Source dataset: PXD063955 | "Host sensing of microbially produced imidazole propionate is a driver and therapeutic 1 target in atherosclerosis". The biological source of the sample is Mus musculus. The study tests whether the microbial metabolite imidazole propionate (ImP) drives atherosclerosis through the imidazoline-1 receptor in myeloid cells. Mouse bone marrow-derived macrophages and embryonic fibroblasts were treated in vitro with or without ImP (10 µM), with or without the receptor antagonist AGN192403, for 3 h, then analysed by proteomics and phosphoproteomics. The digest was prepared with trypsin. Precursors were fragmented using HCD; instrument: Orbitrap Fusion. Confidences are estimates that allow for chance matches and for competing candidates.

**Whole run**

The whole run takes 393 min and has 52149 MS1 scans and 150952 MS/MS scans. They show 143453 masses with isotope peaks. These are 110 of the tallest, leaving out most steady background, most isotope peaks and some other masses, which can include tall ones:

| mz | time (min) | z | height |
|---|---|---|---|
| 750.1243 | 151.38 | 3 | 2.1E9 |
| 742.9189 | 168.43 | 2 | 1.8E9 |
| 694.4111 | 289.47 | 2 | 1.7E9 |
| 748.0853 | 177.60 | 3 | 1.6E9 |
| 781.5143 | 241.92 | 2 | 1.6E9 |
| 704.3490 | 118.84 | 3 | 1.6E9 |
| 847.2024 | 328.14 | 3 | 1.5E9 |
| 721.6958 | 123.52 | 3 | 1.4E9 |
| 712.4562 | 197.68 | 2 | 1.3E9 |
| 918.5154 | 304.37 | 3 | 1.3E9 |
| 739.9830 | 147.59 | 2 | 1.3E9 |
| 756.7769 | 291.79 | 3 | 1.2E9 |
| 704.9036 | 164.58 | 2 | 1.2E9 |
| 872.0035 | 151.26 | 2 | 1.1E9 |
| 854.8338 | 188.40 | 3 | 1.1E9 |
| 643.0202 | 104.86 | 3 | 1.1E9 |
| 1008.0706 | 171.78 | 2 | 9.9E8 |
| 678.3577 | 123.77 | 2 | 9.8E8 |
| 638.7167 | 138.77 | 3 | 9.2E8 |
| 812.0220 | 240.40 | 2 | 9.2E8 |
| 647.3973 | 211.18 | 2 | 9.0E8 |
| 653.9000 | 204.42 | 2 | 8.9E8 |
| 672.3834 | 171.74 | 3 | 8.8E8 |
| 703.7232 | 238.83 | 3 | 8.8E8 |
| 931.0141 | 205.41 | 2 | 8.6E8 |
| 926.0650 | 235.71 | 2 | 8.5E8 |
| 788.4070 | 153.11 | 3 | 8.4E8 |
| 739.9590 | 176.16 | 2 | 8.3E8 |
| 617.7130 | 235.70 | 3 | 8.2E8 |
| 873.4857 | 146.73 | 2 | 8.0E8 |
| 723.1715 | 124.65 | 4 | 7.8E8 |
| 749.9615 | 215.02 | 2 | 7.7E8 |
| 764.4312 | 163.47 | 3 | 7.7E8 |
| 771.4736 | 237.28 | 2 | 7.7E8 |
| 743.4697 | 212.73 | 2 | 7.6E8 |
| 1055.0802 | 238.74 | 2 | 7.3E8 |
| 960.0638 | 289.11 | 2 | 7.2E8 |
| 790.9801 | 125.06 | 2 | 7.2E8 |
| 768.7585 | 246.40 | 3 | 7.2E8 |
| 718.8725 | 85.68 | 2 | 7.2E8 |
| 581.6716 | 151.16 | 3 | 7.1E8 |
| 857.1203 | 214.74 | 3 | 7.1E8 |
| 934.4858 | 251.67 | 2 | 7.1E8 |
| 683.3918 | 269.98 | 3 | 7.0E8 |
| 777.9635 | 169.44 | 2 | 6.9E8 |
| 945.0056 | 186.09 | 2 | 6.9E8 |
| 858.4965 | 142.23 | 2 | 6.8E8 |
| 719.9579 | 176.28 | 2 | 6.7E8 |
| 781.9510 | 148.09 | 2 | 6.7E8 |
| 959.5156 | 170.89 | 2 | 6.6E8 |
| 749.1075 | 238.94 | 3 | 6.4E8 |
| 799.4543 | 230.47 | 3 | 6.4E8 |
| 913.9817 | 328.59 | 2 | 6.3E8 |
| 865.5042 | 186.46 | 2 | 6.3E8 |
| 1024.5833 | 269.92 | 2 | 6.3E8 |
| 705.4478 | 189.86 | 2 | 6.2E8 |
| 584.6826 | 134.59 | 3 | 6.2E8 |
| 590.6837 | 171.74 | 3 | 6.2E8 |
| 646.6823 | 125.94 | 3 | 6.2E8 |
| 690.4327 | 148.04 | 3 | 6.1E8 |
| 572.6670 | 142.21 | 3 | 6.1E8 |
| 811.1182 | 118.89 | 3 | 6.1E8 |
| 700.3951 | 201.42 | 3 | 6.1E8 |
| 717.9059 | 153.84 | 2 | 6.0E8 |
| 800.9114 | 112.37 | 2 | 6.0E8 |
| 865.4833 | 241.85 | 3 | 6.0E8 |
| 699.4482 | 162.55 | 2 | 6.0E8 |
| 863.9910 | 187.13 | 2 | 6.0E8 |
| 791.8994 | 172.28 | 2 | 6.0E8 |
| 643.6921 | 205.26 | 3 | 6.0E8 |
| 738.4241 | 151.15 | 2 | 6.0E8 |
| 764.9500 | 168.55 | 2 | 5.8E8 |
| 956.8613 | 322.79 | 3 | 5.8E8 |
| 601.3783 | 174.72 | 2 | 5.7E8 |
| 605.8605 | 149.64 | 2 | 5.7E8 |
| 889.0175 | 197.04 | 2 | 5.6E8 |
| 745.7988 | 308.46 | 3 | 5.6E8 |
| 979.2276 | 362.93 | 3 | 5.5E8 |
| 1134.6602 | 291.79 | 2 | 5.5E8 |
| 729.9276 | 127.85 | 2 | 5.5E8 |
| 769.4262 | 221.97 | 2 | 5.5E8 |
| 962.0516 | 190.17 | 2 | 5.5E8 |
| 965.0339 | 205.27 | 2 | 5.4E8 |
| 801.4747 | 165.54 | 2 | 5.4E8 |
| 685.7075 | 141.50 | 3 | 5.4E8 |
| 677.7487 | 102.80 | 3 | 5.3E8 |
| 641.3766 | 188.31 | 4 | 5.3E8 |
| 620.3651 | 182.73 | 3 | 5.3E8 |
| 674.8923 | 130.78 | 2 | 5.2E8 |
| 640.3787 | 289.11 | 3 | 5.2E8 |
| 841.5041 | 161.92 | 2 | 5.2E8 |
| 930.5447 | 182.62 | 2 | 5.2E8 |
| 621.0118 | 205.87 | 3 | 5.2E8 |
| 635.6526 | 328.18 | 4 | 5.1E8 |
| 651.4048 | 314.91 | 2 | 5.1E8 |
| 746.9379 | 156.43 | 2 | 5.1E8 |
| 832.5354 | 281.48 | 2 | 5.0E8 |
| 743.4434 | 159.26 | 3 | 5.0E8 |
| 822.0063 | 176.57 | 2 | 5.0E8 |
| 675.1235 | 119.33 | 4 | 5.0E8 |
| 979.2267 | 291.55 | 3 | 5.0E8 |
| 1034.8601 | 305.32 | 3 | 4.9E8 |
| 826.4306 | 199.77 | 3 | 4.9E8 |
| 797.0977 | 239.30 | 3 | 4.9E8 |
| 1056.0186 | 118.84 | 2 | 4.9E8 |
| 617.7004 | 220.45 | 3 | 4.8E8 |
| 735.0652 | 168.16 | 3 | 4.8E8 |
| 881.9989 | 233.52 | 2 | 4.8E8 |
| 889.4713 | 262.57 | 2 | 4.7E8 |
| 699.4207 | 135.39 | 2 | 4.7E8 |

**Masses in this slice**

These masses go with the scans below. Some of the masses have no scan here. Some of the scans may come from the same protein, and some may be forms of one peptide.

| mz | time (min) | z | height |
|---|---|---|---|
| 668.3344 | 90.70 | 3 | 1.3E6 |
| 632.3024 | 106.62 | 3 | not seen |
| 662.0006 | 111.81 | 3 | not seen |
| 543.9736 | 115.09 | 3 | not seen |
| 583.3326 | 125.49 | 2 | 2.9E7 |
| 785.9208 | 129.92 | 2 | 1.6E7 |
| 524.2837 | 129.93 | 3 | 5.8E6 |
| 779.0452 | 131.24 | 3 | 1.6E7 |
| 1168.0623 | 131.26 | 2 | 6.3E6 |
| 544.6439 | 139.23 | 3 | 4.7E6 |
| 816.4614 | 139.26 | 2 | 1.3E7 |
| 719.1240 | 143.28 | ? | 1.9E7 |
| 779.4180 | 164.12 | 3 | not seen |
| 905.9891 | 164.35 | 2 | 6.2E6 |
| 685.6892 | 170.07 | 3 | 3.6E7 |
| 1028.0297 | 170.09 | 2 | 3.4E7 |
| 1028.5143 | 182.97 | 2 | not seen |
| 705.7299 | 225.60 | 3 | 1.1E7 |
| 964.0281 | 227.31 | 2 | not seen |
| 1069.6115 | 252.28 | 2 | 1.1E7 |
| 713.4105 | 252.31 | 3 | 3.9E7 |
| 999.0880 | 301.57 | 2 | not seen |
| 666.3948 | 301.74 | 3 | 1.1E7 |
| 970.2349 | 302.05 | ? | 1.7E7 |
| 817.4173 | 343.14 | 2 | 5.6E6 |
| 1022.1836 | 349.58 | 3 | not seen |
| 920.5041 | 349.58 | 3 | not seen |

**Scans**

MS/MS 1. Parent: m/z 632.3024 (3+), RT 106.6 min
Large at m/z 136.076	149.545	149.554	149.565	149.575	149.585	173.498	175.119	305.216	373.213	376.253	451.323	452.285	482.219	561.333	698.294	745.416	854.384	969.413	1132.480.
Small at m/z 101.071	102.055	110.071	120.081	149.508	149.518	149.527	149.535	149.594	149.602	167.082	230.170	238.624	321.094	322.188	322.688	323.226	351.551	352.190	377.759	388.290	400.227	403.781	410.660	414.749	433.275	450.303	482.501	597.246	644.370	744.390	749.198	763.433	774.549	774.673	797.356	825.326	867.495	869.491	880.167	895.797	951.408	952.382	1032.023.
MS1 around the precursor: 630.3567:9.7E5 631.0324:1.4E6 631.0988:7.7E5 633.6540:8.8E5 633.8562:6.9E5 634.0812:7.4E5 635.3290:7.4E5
Matched peaks:
ion	m/z
y1 +R	175.119
y2 +F	322.188
y3 +C[+57.0215]	482.219
y4 +D	597.246
y5 +T	698.294
y6 +V	797.356
y7 +G	854.384
y8 +N[+0.9840]	969.413
y9 +Y	1132.480
b1 +[+304.2071]-A	376.253
b2 +G	433.275
b3 +Q	561.333
b5 +TT	763.433
y8-H2O	951.408
y8-NH3	952.382
b4-H2O	644.370
b5-H2O	745.416
Imm-Q	101.071
Imm-F	120.081
Imm-Y	136.076
whole tag	305.216
Assignment: [+304.2071]-AGQTTYN[+0.9840]GVTDC[+57.0215]FR (90%)

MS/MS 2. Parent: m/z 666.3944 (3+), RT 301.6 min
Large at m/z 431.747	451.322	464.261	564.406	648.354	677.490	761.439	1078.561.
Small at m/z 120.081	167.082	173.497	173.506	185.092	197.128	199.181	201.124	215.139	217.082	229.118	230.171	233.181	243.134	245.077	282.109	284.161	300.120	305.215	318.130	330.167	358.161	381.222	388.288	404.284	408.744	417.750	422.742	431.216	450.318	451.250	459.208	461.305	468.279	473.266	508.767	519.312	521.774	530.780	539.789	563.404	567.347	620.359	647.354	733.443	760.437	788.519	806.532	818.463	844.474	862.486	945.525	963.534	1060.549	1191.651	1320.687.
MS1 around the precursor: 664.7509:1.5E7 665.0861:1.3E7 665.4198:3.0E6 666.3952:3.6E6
Matched peaks:
ion	m/z
y1 +K[+304.2071]	451.322
y2 +L	564.406
y3 +I	677.490
y4 +E	806.532
b1 +[+304.2071]-V	404.284
b2 +D	519.312
b3 +E	648.354
b4 +L	761.439
b5 +T	862.486
b6 +T	963.534
b7 +D	1078.561
b8 +L	1191.651
b9 +E	1320.687
y4-H2O	788.519
b5-H2O	844.474
b6-H2O	945.525
b7-H2O	1060.549
a3	620.359
a4	733.443
LT-H2O internal	197.128
DL-CO internal	201.124
LT internal	215.139
TD internal	217.082
DL internal	229.118
EL internal	243.134
DE internal	245.077
TTD-H2O internal	300.120
TTD internal	318.130
TDL internal	330.167
DEL internal	358.161
LTTD internal	431.216
DELT internal	459.208
whole tag	305.215
Assignment: [+304.2071]-VDELTTDLEILK[+304.2071] (99%)

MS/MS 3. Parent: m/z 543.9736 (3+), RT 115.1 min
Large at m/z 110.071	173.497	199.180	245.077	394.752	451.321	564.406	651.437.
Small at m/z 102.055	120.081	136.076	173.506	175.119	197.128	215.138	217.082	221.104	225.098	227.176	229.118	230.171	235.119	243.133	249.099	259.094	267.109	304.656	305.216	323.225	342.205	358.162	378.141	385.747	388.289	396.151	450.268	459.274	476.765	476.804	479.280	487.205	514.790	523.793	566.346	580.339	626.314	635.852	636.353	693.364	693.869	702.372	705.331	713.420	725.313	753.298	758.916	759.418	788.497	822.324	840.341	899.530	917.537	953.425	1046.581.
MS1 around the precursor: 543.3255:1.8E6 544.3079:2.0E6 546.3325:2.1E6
Matched peaks:
ion	m/z
y1 +K[+304.2071]	451.321
y2 +I	564.406
y3 +S	651.437
y4 +H	788.497
y4²⁺	394.752
y5 +E	917.537
y5²⁺	459.274
y6 +E	1046.581
y6²⁺	523.793
y7²⁺ +I	580.339
y9²⁺ +DE	702.372
y10²⁺ +L	758.916
b2 +IL	227.176
b3 +D	342.205
y4-H2O²⁺	385.747
y5-H2O	899.530
y5-H2O²⁺	450.268
y6-H2O²⁺	514.790
y8-H2O²⁺	635.852
y9-H2O²⁺	693.364
a2	199.180
EI-CO internal	215.138
DE-CO internal	217.082
HS internal	225.098
LD internal	229.118
EI internal	243.133
DE internal	245.077
EH-H2O internal	249.099
EE internal	259.094
EH internal	267.109
LDE internal	358.162
EEH-H2O internal	378.141
EEH internal	396.151
DEIE internal	487.205
Imm-E	102.055
Imm-H	110.071
whole tag	305.216
y8-H2O²⁺ iso1	636.353
y10²⁺ iso1	759.418
Assignment: ILDEIEEHSIK[+304.2071] (99%)

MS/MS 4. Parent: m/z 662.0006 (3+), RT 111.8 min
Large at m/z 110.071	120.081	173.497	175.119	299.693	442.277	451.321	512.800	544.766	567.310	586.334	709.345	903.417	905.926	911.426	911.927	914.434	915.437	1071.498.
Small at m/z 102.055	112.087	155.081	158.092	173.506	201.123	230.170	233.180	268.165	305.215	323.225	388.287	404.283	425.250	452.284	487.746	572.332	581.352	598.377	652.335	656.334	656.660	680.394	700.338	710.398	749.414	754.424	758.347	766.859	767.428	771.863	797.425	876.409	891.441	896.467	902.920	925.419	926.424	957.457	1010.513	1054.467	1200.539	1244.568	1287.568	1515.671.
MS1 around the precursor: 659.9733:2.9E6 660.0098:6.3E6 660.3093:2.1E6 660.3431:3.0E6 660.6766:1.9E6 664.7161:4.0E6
Matched peaks:
ion	m/z
y1 +R	175.119
y4 +PGL	442.277
y5 +R	598.377
y5²⁺	299.693
y8²⁺ +C[+57.0215]SE	487.746
y9²⁺ +N	544.766
y12²⁺ +LSE	709.345
y13²⁺ +D	766.859
b1 +[+304.2071]-F	452.284
b2 +D	567.310
b3 +L	680.394
b4 +S	767.428
b5 +E	896.467
b6 +N	1010.513
b10²⁺	771.863
y1-NH3	158.092
y4-NH3	425.250
y5-NH3	581.352
y6-NH3	710.398
y7-NH3	797.425
y8-NH3	957.457
y9-NH3	1071.498
y10-NH3	1200.539
y11-NH3	1287.568
y12-H2O²⁺	700.338
y13-NH3²⁺	758.347
b4-H2O	749.414
PG internal	155.081
LS internal	201.123
PGL internal	268.165
Imm-E	102.055
Imm-R-NH3	112.087
Imm-F	120.081
whole tag	305.215
Assignment: [+304.2071]-FDLSENC[+57.0215]SERPGLR (99%)

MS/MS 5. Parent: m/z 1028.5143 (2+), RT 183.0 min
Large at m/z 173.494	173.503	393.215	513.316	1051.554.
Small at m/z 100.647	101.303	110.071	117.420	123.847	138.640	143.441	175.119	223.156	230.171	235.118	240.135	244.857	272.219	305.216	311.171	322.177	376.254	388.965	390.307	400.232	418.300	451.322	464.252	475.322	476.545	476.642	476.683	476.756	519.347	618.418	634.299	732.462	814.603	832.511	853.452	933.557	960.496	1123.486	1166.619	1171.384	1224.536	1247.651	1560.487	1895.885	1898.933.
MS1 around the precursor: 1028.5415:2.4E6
Matched peaks:
ion	m/z
y1 +R	175.119
y5	634.299
y10	1123.486
y11 +T	1224.536
b1 +[+304.2071]-L	418.300
b2 +T	519.347
b3 +V	618.418
b5 +VD	832.511
b6 +T	933.557
a1	390.307
whole tag	305.216
Assignment: [+304.2071]-LTVVDTPGYGDAIN[+0.9840]C[+57.0215]R (60%)

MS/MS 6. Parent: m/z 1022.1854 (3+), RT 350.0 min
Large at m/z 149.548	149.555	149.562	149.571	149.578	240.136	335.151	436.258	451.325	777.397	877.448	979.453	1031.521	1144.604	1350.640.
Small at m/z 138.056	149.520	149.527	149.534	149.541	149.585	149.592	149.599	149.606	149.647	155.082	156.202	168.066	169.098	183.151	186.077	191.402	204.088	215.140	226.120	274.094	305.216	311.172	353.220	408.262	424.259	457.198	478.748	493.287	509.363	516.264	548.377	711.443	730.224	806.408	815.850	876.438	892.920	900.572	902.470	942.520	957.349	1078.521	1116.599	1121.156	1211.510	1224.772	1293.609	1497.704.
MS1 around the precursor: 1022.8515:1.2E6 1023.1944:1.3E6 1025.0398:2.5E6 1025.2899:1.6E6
Matched peaks:
ion	m/z
y2 +C[+57.0215]R	335.151
y6	777.397
y8 +SD	979.453
y9 +V	1078.521
y11 +SQ	1293.609
y12 +G	1350.640
y13 +F	1497.704
b1 +[+304.2071]-M	436.258
b5	806.408
b6 +A	877.448
b8 +PG	1031.521
b9 +I	1144.604
a1	408.262
APG internal	226.120
PAA internal	240.136
IPAA internal	353.220
PAALA internal	424.259
whole tag	305.216
Assignment: [+304.2071]-MPGTDAPGIPAALAFGSQVSDTLLDC[+57.0215]R (90%)

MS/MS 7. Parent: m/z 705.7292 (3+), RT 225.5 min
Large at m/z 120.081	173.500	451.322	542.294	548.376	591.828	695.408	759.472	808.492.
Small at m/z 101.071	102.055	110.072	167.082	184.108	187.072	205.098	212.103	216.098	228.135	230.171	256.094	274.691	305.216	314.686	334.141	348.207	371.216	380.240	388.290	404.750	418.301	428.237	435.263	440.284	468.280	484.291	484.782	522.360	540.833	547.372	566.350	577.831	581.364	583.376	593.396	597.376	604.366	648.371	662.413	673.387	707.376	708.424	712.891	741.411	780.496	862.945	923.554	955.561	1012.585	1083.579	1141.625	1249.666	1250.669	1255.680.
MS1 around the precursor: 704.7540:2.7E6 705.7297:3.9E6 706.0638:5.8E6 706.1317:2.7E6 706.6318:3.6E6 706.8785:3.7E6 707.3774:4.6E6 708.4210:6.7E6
Matched peaks:
ion	m/z
y1 +K[+304.2071]	451.322
y2 +P	548.376
y2²⁺	274.691
y3 +N	662.413
y4 +P	759.472
y4²⁺	380.240
b1 +[+304.2071]-Y	468.280
b2 +L	581.364
b3 +N	695.408
b4 +I	808.492
b5 +F	955.561
b6 +G	1012.585
b7 +E	1141.625
a1	440.284
a4	780.496
PN-CO internal	184.108
GE internal	187.072
FG internal	205.098
PN internal	212.103
SQ internal	216.098
LN internal	228.135
FGE internal	334.141
Imm-Q	101.071
Imm-E	102.055
Imm-F	120.081
whole tag	305.216
Assignment: [+304.2071]-YLNIFGESQPNPK[+304.2071] (99%)

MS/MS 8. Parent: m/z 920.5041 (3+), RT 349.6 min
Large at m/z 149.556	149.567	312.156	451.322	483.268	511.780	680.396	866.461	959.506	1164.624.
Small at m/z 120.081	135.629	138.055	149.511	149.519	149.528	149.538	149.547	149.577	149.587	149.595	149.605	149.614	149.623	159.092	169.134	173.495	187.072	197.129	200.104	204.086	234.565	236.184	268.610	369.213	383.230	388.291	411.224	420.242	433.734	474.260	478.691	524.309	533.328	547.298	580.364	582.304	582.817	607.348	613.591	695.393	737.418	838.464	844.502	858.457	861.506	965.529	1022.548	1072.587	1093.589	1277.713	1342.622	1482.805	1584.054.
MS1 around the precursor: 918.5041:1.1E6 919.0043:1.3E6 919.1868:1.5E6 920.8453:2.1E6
Matched peaks:
ion	m/z
y1 +K[+304.2071]	451.322
y2 +E	580.364
y3 +D	695.393
y4 +Y	858.457
y5 +T	959.506
y6 +L	1072.587
y10	1482.805
b1 +[+304.2071]-D	420.242
b2 +L	533.328
b3 +F	680.396
b4 +G	737.418
b5 +E	866.461
b6 +V	965.529
b7 +G	1022.548
b8 +A	1093.589
b9 +A	1164.624
b10 +L	1277.713
a5	838.464
PV-CO internal	169.134
GE internal	187.072
PV internal	197.129
GAA internal	200.104
PVD internal	312.156
PVDV internal	411.224
PVDVL internal	524.309
Imm-F	120.081
Assignment: [+304.2071]-DLFGEVGAALPVDVLTYDEK[+304.2071] (99%)

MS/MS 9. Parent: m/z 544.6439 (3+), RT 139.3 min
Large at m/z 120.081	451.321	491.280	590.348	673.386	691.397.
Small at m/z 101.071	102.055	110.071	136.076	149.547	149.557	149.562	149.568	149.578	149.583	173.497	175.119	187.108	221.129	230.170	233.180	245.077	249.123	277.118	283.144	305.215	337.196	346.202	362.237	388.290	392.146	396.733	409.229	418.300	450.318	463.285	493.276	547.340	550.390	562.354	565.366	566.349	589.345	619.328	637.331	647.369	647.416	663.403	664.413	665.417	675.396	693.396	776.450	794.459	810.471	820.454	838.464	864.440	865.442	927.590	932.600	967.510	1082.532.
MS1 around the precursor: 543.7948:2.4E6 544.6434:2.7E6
Matched peaks:
ion	m/z
y1 +K[+304.2071]	451.321
y2 +V	550.390
y3 +D	665.417
y4 +E	794.459
b1 +[+304.2071]-G	362.237
b2 +E	491.280
b3 +V	590.348
b4 +T	691.397
b5 +F	838.464
b6 +E	967.510
b7 +D	1082.532
y4-H2O	776.450
b4-H2O	673.386
b5-H2O	820.454
a2	463.285
a3	562.354
a4	663.403
a5	810.471
TF-CO internal	221.129
ED internal	245.077
TF internal	249.123
FE internal	277.118
FED internal	392.146
Imm-E	102.055
Imm-F	120.081
whole tag	305.215
Assignment: [+304.2071]-GEVTFEDVK[+304.2071] (99%)

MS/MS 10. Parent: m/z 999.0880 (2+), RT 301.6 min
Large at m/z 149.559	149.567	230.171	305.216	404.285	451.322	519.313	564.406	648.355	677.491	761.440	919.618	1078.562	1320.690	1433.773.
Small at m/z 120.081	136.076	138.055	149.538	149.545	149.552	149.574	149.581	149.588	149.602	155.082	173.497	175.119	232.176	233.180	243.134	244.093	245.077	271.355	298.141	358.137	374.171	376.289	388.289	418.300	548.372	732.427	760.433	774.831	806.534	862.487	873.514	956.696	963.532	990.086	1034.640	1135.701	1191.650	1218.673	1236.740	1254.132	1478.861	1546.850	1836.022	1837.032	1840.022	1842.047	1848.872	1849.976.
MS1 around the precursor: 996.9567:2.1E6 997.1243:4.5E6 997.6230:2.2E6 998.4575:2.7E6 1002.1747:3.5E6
Same neutral mass as scan 2, at another charge and at about the same time. Shared peaks include that scan's b6, b7, b8, b9, y1, y2, y3 and y4.
Matched peaks:
ion	m/z
y1 +K[+304.2071]	451.322
y2 +L	564.406
y3 +I	677.491
y4 +E	806.534
y5 +L	919.618
y6 +D	1034.640
y7 +T	1135.701
y8 +T	1236.740
y10 +EL	1478.861
b1 +[+304.2071]-V	404.285
b2 +D	519.313
b3 +E	648.355
b4 +L	761.440
b5 +T	862.487
b6 +T	963.532
b7 +D	1078.562
b8 +L	1191.650
b9 +E	1320.690
b10 +I	1433.773
b11 +L	1546.850
a1	376.289
parent-H2O²⁺	990.086
EL internal	243.134
DE internal	245.077
whole tag	305.216
Assignment: [+304.2071]-VDELTTDLEILK[+304.2071] (99%)

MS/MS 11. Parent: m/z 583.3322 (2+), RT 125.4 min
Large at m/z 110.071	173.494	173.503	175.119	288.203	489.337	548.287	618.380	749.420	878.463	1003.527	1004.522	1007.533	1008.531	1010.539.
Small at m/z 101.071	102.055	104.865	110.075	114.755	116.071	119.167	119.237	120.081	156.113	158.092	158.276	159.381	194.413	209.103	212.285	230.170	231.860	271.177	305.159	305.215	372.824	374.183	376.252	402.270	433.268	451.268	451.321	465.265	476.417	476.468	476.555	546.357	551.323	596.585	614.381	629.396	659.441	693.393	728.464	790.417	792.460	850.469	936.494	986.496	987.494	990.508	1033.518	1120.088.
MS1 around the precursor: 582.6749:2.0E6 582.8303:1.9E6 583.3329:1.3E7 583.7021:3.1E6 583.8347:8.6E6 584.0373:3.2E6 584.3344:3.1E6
Matched peaks:
ion	m/z
y1 +R	175.119
y2 +L	288.203
y4 +ME	548.287
y6 +IE	790.417
b1 +[+304.2071]-A	376.252
b2 +I	489.337
b3 +E	618.380
b4 +M	749.420
b5 +E	878.463
y1-NH3	158.092
y2-NH3	271.177
a5	850.469
Imm-E	102.055
whole tag	305.215
Assignment: [+304.2071]-AIEMELR (99%)

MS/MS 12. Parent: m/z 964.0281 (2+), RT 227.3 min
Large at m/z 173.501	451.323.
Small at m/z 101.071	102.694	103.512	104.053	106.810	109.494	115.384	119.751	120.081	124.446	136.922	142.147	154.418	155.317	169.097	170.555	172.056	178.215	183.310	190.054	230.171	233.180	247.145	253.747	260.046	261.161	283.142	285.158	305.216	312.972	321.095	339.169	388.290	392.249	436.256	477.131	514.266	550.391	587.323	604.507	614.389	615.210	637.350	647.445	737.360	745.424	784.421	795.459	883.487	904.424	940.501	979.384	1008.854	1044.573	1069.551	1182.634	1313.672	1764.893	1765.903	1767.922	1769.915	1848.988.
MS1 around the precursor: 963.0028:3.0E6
Matched peaks:
ion	m/z
y1 +K[+304.2071]	451.323
y2 +Y	614.389
y3 +M	745.424
y6 +GEL	1044.573
b1 +[+304.2071]-S	392.249
b4 +TGS	637.350
b5 +F	784.421
b6 +V	883.487
b7 +G	940.501
b8 +E	1069.551
b9 +L	1182.634
b10 +M	1313.672
Imm-M	104.053
Imm-F	120.081
whole tag	305.216
Assignment: [+304.2071]-STGSFVGELMYK[+304.2071] (99%)

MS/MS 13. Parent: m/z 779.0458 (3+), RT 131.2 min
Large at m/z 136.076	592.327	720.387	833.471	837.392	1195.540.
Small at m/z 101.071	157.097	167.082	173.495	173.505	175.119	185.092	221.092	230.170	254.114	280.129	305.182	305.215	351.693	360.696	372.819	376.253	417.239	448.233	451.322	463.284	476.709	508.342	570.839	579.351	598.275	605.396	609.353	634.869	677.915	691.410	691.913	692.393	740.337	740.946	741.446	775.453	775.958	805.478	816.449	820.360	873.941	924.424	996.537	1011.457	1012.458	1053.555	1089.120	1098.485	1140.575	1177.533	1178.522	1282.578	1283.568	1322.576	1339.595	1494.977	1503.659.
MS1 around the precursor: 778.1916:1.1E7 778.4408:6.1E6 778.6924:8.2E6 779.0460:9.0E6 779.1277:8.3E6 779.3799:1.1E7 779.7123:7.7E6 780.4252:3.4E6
Matched peaks:
ion	m/z
y1 +R	175.119
y3 +C[+57.0215]L	448.233
y5 +YE	740.337
y6 +P	837.392
y7 +S	924.424
y8 +S	1011.457
y9 +S	1098.485
y10 +P	1195.540
y10²⁺	598.275
y11 +S	1282.578
y12 +G	1339.595
b1 +[+304.2071]-A	376.253
b2 +S	463.284
b3 +E	592.327
b4 +Q	720.387
b5 +I	833.471
b6 +Y	996.537
b7 +G	1053.555
b8 +S	1140.575
y6-NH3	820.360
y10-H2O	1177.533
y10-NH3	1178.522
y12-NH3	1322.576
b5-NH3	816.449
a4	692.393
a5	805.478
SP-CO internal	157.097
SP-H2O internal	167.082
SP internal	185.092
YG internal	221.092
Imm-Q	101.071
Imm-Y	136.076
whole tag	305.215
y8 iso1	1012.458
Assignment: [+304.2071]-ASEQIYGSPSSSPYEC[+57.0215]LR (99%)

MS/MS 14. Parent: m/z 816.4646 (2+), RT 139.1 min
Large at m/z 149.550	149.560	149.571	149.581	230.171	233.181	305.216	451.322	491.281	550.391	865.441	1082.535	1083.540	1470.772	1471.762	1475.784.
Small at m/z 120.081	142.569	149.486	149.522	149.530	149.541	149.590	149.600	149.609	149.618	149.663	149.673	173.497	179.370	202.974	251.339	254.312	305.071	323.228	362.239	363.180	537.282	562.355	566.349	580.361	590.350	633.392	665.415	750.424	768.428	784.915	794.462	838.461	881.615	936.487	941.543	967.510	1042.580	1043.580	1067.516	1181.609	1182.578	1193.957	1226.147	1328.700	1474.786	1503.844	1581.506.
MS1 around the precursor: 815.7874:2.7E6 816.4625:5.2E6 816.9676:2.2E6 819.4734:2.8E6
The same neutral mass as scan 9, at another charge and at about the same time. Shared peaks include that scan's b3, b5, b6, b7, y1, y2, y3 and y4.
Matched peaks:
ion	m/z
y1 +K[+304.2071]	451.322
y2 +V	550.391
y3 +D	665.415
y4 +E	794.462
y6 +TF	1042.580
b1 +[+304.2071]-G	362.239
b2 +E	491.281
b3 +V	590.350
b5 +TF	838.461
b6 +E	967.510
b7 +D	1082.535
b8 +V	1181.609
a3	562.355
Imm-F	120.081
whole tag	305.216
y6 iso1	1043.580
b7 iso1	1083.540
Assignment: [+304.2071]-GEVTFEDVK[+304.2071] (99%)

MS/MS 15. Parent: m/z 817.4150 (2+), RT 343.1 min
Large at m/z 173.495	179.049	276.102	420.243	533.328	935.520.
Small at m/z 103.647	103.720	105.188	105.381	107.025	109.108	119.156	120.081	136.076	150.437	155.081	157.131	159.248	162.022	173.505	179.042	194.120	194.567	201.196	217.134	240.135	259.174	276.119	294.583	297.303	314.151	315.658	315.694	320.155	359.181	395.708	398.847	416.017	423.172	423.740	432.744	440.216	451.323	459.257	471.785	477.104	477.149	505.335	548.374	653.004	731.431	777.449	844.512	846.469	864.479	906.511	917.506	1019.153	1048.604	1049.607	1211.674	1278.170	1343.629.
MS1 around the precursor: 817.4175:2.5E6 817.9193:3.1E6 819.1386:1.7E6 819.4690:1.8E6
Matched peaks:
ion	m/z
y1 +C[+57.0215]	179.049
y2 +P	276.102
y3 +F	423.172
b1 +[+304.2071]-D	420.243
b2 +I	533.328
b4 +PF	777.449
b5 +S	864.479
b6 +A	935.520
b7 +I	1048.604
b8 +Y	1211.674
b5-H2O	846.469
b6-H2O	917.506
a2	505.335
Imm-F	120.081
Imm-Y	136.076
b7 iso1	1049.607
Assignment: [+304.2071]-DIPFSAIYFPC[+57.0215] (99%)

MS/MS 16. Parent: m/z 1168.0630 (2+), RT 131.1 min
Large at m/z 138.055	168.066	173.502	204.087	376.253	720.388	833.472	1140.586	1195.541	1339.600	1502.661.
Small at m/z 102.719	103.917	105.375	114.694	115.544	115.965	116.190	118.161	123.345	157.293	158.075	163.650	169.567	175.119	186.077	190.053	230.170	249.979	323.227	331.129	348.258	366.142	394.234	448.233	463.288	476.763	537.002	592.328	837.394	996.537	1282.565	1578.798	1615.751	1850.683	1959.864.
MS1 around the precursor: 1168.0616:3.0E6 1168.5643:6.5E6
The same neutral mass as scan 13, in a different charge state and at about the same time. The peaks in common include scan 13's b6, b8, y1, y3, y6, y10, y11 and y12.
Matched peaks:
ion	m/z
y1 +R	175.119
y3 +C[+57.0215]L	448.233
y6 +PYE	837.394
y10	1195.541
y11 +S	1282.565
y12 +G	1339.600
y13 +Y	1502.661
y14 +I	1615.751
y17 +SEQ	1959.864
b1 +[+304.2071]-A	376.253
b2 +S	463.288
b3 +E	592.328
b4 +Q	720.388
b5 +I	833.472
b6 +Y	996.537
b8 +GS	1140.586
a1	348.258
Assignment: [+304.2071]-ASEQIYGSPSSSPYEC[+57.0215]LR (99%)

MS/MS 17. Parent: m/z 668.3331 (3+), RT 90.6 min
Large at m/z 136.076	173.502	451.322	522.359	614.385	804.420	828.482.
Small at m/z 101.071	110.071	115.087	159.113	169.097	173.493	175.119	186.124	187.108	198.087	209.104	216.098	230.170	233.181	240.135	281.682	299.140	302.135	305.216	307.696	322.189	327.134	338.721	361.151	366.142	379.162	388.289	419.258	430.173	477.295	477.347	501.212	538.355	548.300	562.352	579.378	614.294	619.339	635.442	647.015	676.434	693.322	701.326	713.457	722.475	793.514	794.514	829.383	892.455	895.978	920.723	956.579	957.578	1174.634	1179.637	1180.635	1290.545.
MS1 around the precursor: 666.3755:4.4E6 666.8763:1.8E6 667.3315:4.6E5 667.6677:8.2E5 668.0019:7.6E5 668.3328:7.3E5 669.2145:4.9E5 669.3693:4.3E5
Matched peaks:
ion	m/z
y1 +K[+304.2071]	451.322
y2 +Y	614.385
y2²⁺	307.696
y3 +V	713.457
y4 +D	828.482
b3 +YEH	430.173
b4 +A	501.212
b5 +L	614.294
b6 +S	701.326
b7 +Q	829.383
b11	1290.545
SV-CO internal	159.113
SV-H2O internal	169.097
SV internal	187.108
SQ-H2O internal	198.087
HA internal	209.104
SQ internal	216.098
SVD internal	302.135
HAL internal	322.189
Imm-Q	101.071
Imm-H	110.071
Imm-Y	136.076
whole tag	305.216
Assignment: YEHALSQC[+57.0215]SVDVYK[+304.2071] (99%)

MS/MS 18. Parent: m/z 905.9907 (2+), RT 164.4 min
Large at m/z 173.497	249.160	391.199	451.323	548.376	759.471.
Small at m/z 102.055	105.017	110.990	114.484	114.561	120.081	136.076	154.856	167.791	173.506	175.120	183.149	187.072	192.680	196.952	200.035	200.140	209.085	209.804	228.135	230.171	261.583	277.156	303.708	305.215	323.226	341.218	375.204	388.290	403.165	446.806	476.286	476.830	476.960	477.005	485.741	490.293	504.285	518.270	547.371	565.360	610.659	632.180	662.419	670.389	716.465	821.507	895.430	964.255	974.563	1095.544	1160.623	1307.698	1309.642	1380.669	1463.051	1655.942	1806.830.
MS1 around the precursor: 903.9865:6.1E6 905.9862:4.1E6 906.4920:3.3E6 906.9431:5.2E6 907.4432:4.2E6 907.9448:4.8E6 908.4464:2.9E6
Relative to scan 7, this peptide measures about 304.20 Da lighter. Recurring here: scan 7's y1, y2, y3 and y4. Shifted by that mass: scan 7's b3 to 391.199, b4 to 504.285.
Matched peaks:
ion	m/z
y1 +K[+304.2071]	451.323
y2 +P	548.376
y3 +N	662.419
y4 +P	759.471
y6 +SQ	974.563
y8 +GE	1160.623
y9 +F	1307.698
b2 +YL	277.156
b3 +N	391.199
b4 +I	504.285
a2	249.160
a4	476.286
GE internal	187.072
LN-CO internal	200.140
LN internal	228.135
LNI internal	341.218
NIF internal	375.204
Imm-E	102.055
Imm-F	120.081
Imm-Y	136.076
whole tag	305.215
Assignment: YLNIFGESQPNPK[+304.2071] (99%)

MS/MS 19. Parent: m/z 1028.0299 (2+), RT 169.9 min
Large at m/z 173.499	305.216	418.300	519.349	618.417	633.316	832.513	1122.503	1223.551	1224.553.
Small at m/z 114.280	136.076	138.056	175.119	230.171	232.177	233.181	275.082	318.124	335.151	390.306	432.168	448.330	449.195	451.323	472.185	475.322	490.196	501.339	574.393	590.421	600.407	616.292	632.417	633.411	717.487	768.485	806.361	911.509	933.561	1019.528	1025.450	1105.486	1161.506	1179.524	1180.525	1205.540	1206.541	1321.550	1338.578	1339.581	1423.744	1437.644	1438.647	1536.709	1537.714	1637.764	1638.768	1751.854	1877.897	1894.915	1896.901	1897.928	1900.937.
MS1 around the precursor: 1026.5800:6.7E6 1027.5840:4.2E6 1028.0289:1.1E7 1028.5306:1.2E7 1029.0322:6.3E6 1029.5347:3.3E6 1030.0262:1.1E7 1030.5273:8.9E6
Matched peaks:
ion	m/z
y1 +R	175.119
y2 +C[+57.0215]	335.151
y3 +N	449.195
y5 +AI	633.316
y9	1025.450
y10 +P	1122.503
y11 +T	1223.551
y12 +D	1338.578
y13 +V	1437.644
y14 +V	1536.709
y15 +T	1637.764
b1 +[+304.2071]-L	418.300
b2 +T	519.349
b3 +V	618.417
b4 +V	717.487
b5 +D	832.513
b6 +T	933.561
y2-NH3	318.124
y3-NH3	432.168
y5-NH3	616.292
y10-NH3	1105.486
y11-H2O	1205.540
y12-NH3	1321.550
b2-H2O	501.339
b3-H2O	600.407
a1	390.306
a3	590.421
parent-NH3²⁺	1019.528
NC[+57.0215] internal	275.082
PGYGD internal	490.196
Imm-Y	136.076
whole tag	305.216
y11-H2O iso1	1206.541
y11 iso1	1224.553
y12 iso1	1339.581
y13 iso1	1438.647
y14 iso1	1537.714
Assignment: [+304.2071]-LTVVDTPGYGDAINC[+57.0215]R (99%)

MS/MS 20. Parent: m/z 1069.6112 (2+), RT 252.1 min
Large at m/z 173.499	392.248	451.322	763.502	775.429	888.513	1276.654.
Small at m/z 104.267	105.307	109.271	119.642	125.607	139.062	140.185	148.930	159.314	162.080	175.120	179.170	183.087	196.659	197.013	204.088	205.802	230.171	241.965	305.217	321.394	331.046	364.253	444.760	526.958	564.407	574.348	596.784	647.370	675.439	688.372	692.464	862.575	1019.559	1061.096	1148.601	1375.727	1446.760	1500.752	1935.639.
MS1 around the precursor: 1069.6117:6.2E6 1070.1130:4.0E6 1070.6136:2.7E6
Matched peaks:
ion	m/z
y1 +K[+304.2071]	451.322
y2 +L	564.407
y3 +Q	692.464
y4 +A	763.502
y5 +V	862.575
b1 +[+304.2071]-S	392.248
b4 +PSA	647.370
b5 +Q	775.429
b6 +L	888.513
b7 +M	1019.559
b8 +E	1148.601
b9 +Q	1276.654
b10 +V	1375.727
b11 +A	1446.760
y3-NH3	675.439
a1	364.253
parent-NH3²⁺	1061.096
whole tag	305.217
Assignment: [+304.2071]-SPSAQLMEQVAQLK[+304.2071] (99%)

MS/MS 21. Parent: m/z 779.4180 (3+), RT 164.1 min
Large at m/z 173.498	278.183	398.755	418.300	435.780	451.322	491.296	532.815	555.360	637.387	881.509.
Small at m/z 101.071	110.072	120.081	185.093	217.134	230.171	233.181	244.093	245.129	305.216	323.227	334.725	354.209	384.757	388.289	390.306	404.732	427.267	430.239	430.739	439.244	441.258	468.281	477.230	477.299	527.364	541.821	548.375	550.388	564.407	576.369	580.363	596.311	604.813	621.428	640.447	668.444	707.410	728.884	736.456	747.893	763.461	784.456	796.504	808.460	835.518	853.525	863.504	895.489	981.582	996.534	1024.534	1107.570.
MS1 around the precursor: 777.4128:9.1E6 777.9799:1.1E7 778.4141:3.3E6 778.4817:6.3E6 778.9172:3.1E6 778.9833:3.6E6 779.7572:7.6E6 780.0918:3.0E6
Matched peaks:
ion	m/z
y1 +K[+304.2071]	451.322
y2 +L	564.407
y3 +G	621.428
y4 +D	736.456
y5 +V	835.518
b3 +[+304.2071]-SIA	576.369
b4 +M	707.410
b5 +T	808.460
b6 +S	895.489
b7 +E	1024.534
b8-H2O	1107.570
a3	548.375
a7	996.534
whole tag	305.216
Assignment: [+304.2071]-SIAMTSETTSSTVDGLK[+304.2071] (98%)

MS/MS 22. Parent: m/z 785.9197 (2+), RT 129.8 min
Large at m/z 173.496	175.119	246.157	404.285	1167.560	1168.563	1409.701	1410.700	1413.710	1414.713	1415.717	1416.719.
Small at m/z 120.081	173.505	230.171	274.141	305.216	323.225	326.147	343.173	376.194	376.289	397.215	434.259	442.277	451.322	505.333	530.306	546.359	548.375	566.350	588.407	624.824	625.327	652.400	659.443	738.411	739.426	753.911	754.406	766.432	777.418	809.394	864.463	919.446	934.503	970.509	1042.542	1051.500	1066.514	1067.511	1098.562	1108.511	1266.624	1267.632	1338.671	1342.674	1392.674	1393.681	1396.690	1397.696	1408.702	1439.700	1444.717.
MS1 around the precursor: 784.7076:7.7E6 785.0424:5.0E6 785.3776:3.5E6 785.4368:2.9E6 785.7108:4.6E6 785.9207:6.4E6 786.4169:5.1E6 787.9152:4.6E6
Matched peaks:
ion	m/z
y1 +R	175.119
y5	530.306
y9	919.446
y10 +F	1066.514
y11 +T	1167.560
b1 +[+304.2071]-V	404.285
b2 +T	505.333
b3 +F	652.400
b4 +S	739.426
b6 +C[+57.0215]A	970.509
b8 +AG	1098.562
y3-NH3	343.173
a1	376.289
parent-NH3²⁺	777.418
Imm-F	120.081
whole tag	305.216
y10 iso1	1067.511
y11 iso1	1168.563
Assignment: [+304.2071]-VTFSC[+57.0215]AAGLGQR (99%)

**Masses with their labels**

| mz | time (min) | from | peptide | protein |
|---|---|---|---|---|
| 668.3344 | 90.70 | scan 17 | YEHALSQC[+57.0215]SVDVYK[+304.2071] | Dctn1 |
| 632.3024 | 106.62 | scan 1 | [+304.2071]-AGQTTYN[+0.9840]GVTDC[+57.0215]FR | Slc25a13 |
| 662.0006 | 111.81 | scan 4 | [+304.2071]-FDLSENC[+57.0215]SERPGLR | Dctn1 |
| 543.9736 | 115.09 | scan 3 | ILDEIEEHSIK[+304.2071] | Septin2 |
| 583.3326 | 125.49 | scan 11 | [+304.2071]-AIEMELR | Dctn1 |
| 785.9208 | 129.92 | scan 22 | [+304.2071]-VTFSC[+57.0215]AAGLGQR | Dctn1 |
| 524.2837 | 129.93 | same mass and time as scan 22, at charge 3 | [+304.2071]-VTFSC[+57.0215]AAGLGQR | Dctn1 |
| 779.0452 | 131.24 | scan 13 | [+304.2071]-ASEQIYGSPSSSPYEC[+57.0215]LR | Dctn1 |
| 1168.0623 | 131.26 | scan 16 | [+304.2071]-ASEQIYGSPSSSPYEC[+57.0215]LR | Dctn1 |
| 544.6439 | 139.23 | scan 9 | [+304.2071]-GEVTFEDVK[+304.2071] | Slc25a13 |
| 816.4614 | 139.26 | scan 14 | [+304.2071]-GEVTFEDVK[+304.2071] | Slc25a13 |
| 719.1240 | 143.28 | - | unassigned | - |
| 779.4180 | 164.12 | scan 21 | [+304.2071]-SIAMTSETTSSTVDGLK[+304.2071] | Chm |
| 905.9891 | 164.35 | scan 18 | YLNIFGESQPNPK[+304.2071] | Slc25a13 |
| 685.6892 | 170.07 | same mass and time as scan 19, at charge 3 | [+304.2071]-LTVVDTPGYGDAINC[+57.0215]R | Septin2 |
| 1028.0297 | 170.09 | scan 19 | [+304.2071]-LTVVDTPGYGDAINC[+57.0215]R | Septin2 |
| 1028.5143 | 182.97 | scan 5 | [+304.2071]-LTVVDTPGYGDAIN[+0.9840]C[+57.0215]R (uncertain) | Septin2, if the peptide is right |
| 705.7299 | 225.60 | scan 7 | [+304.2071]-YLNIFGESQPNPK[+304.2071] | Slc25a13 |
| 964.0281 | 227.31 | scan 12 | [+304.2071]-STGSFVGELMYK[+304.2071] | Slc25a13 |
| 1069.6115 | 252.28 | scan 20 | [+304.2071]-SPSAQLMEQVAQLK[+304.2071] | Dctn1 |
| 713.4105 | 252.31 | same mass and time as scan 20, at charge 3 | [+304.2071]-SPSAQLMEQVAQLK[+304.2071] | Dctn1 |
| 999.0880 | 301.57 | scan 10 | [+304.2071]-VDELTTDLEILK[+304.2071] | Dctn1 |
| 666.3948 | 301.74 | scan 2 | [+304.2071]-VDELTTDLEILK[+304.2071] | Dctn1 |
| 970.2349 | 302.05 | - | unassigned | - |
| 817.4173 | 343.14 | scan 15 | [+304.2071]-DIPFSAIYFPC[+57.0215] | Slc25a13 |
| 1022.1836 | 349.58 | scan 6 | [+304.2071]-MPGTDAPGIPAALAFGSQVSDTLLDC[+57.0215]R | Dctn1 |
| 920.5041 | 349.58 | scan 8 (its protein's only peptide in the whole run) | [+304.2071]-DLFGEVGAALPVDVLTYDEK[+304.2071] | Rpp14 (rests on one peptide) |

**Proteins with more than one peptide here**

- Scans 1, 7, 9, 12, 14, 15 and 18: 5 peptides of Electrogenic aspartate/glutamate antiporter SLC25A13, mitochondrial (Slc25a13, Q9QXX4). These scans cover residues 44-56, 105-113, 362-373, 494-504 and 555-568 of its 676 residues.
- Scans 2, 4, 6, 10, 11, 13, 16, 17, 20 and 22: 8 peptides of Dynactin subunit 1 (Dctn1, O08788). These scans cover residues 332-343, 568-574, 630-643, 670-683, 805-831, 873-890, 1183-1196 and 1251-1262 of its 1281 residues.
- Scans 3 and 19: 2 peptides of Septin-2 (Septin2, P42208). These scans cover residues 97-112 and 199-209 of its 361 residues. Scan 5 may belong here too.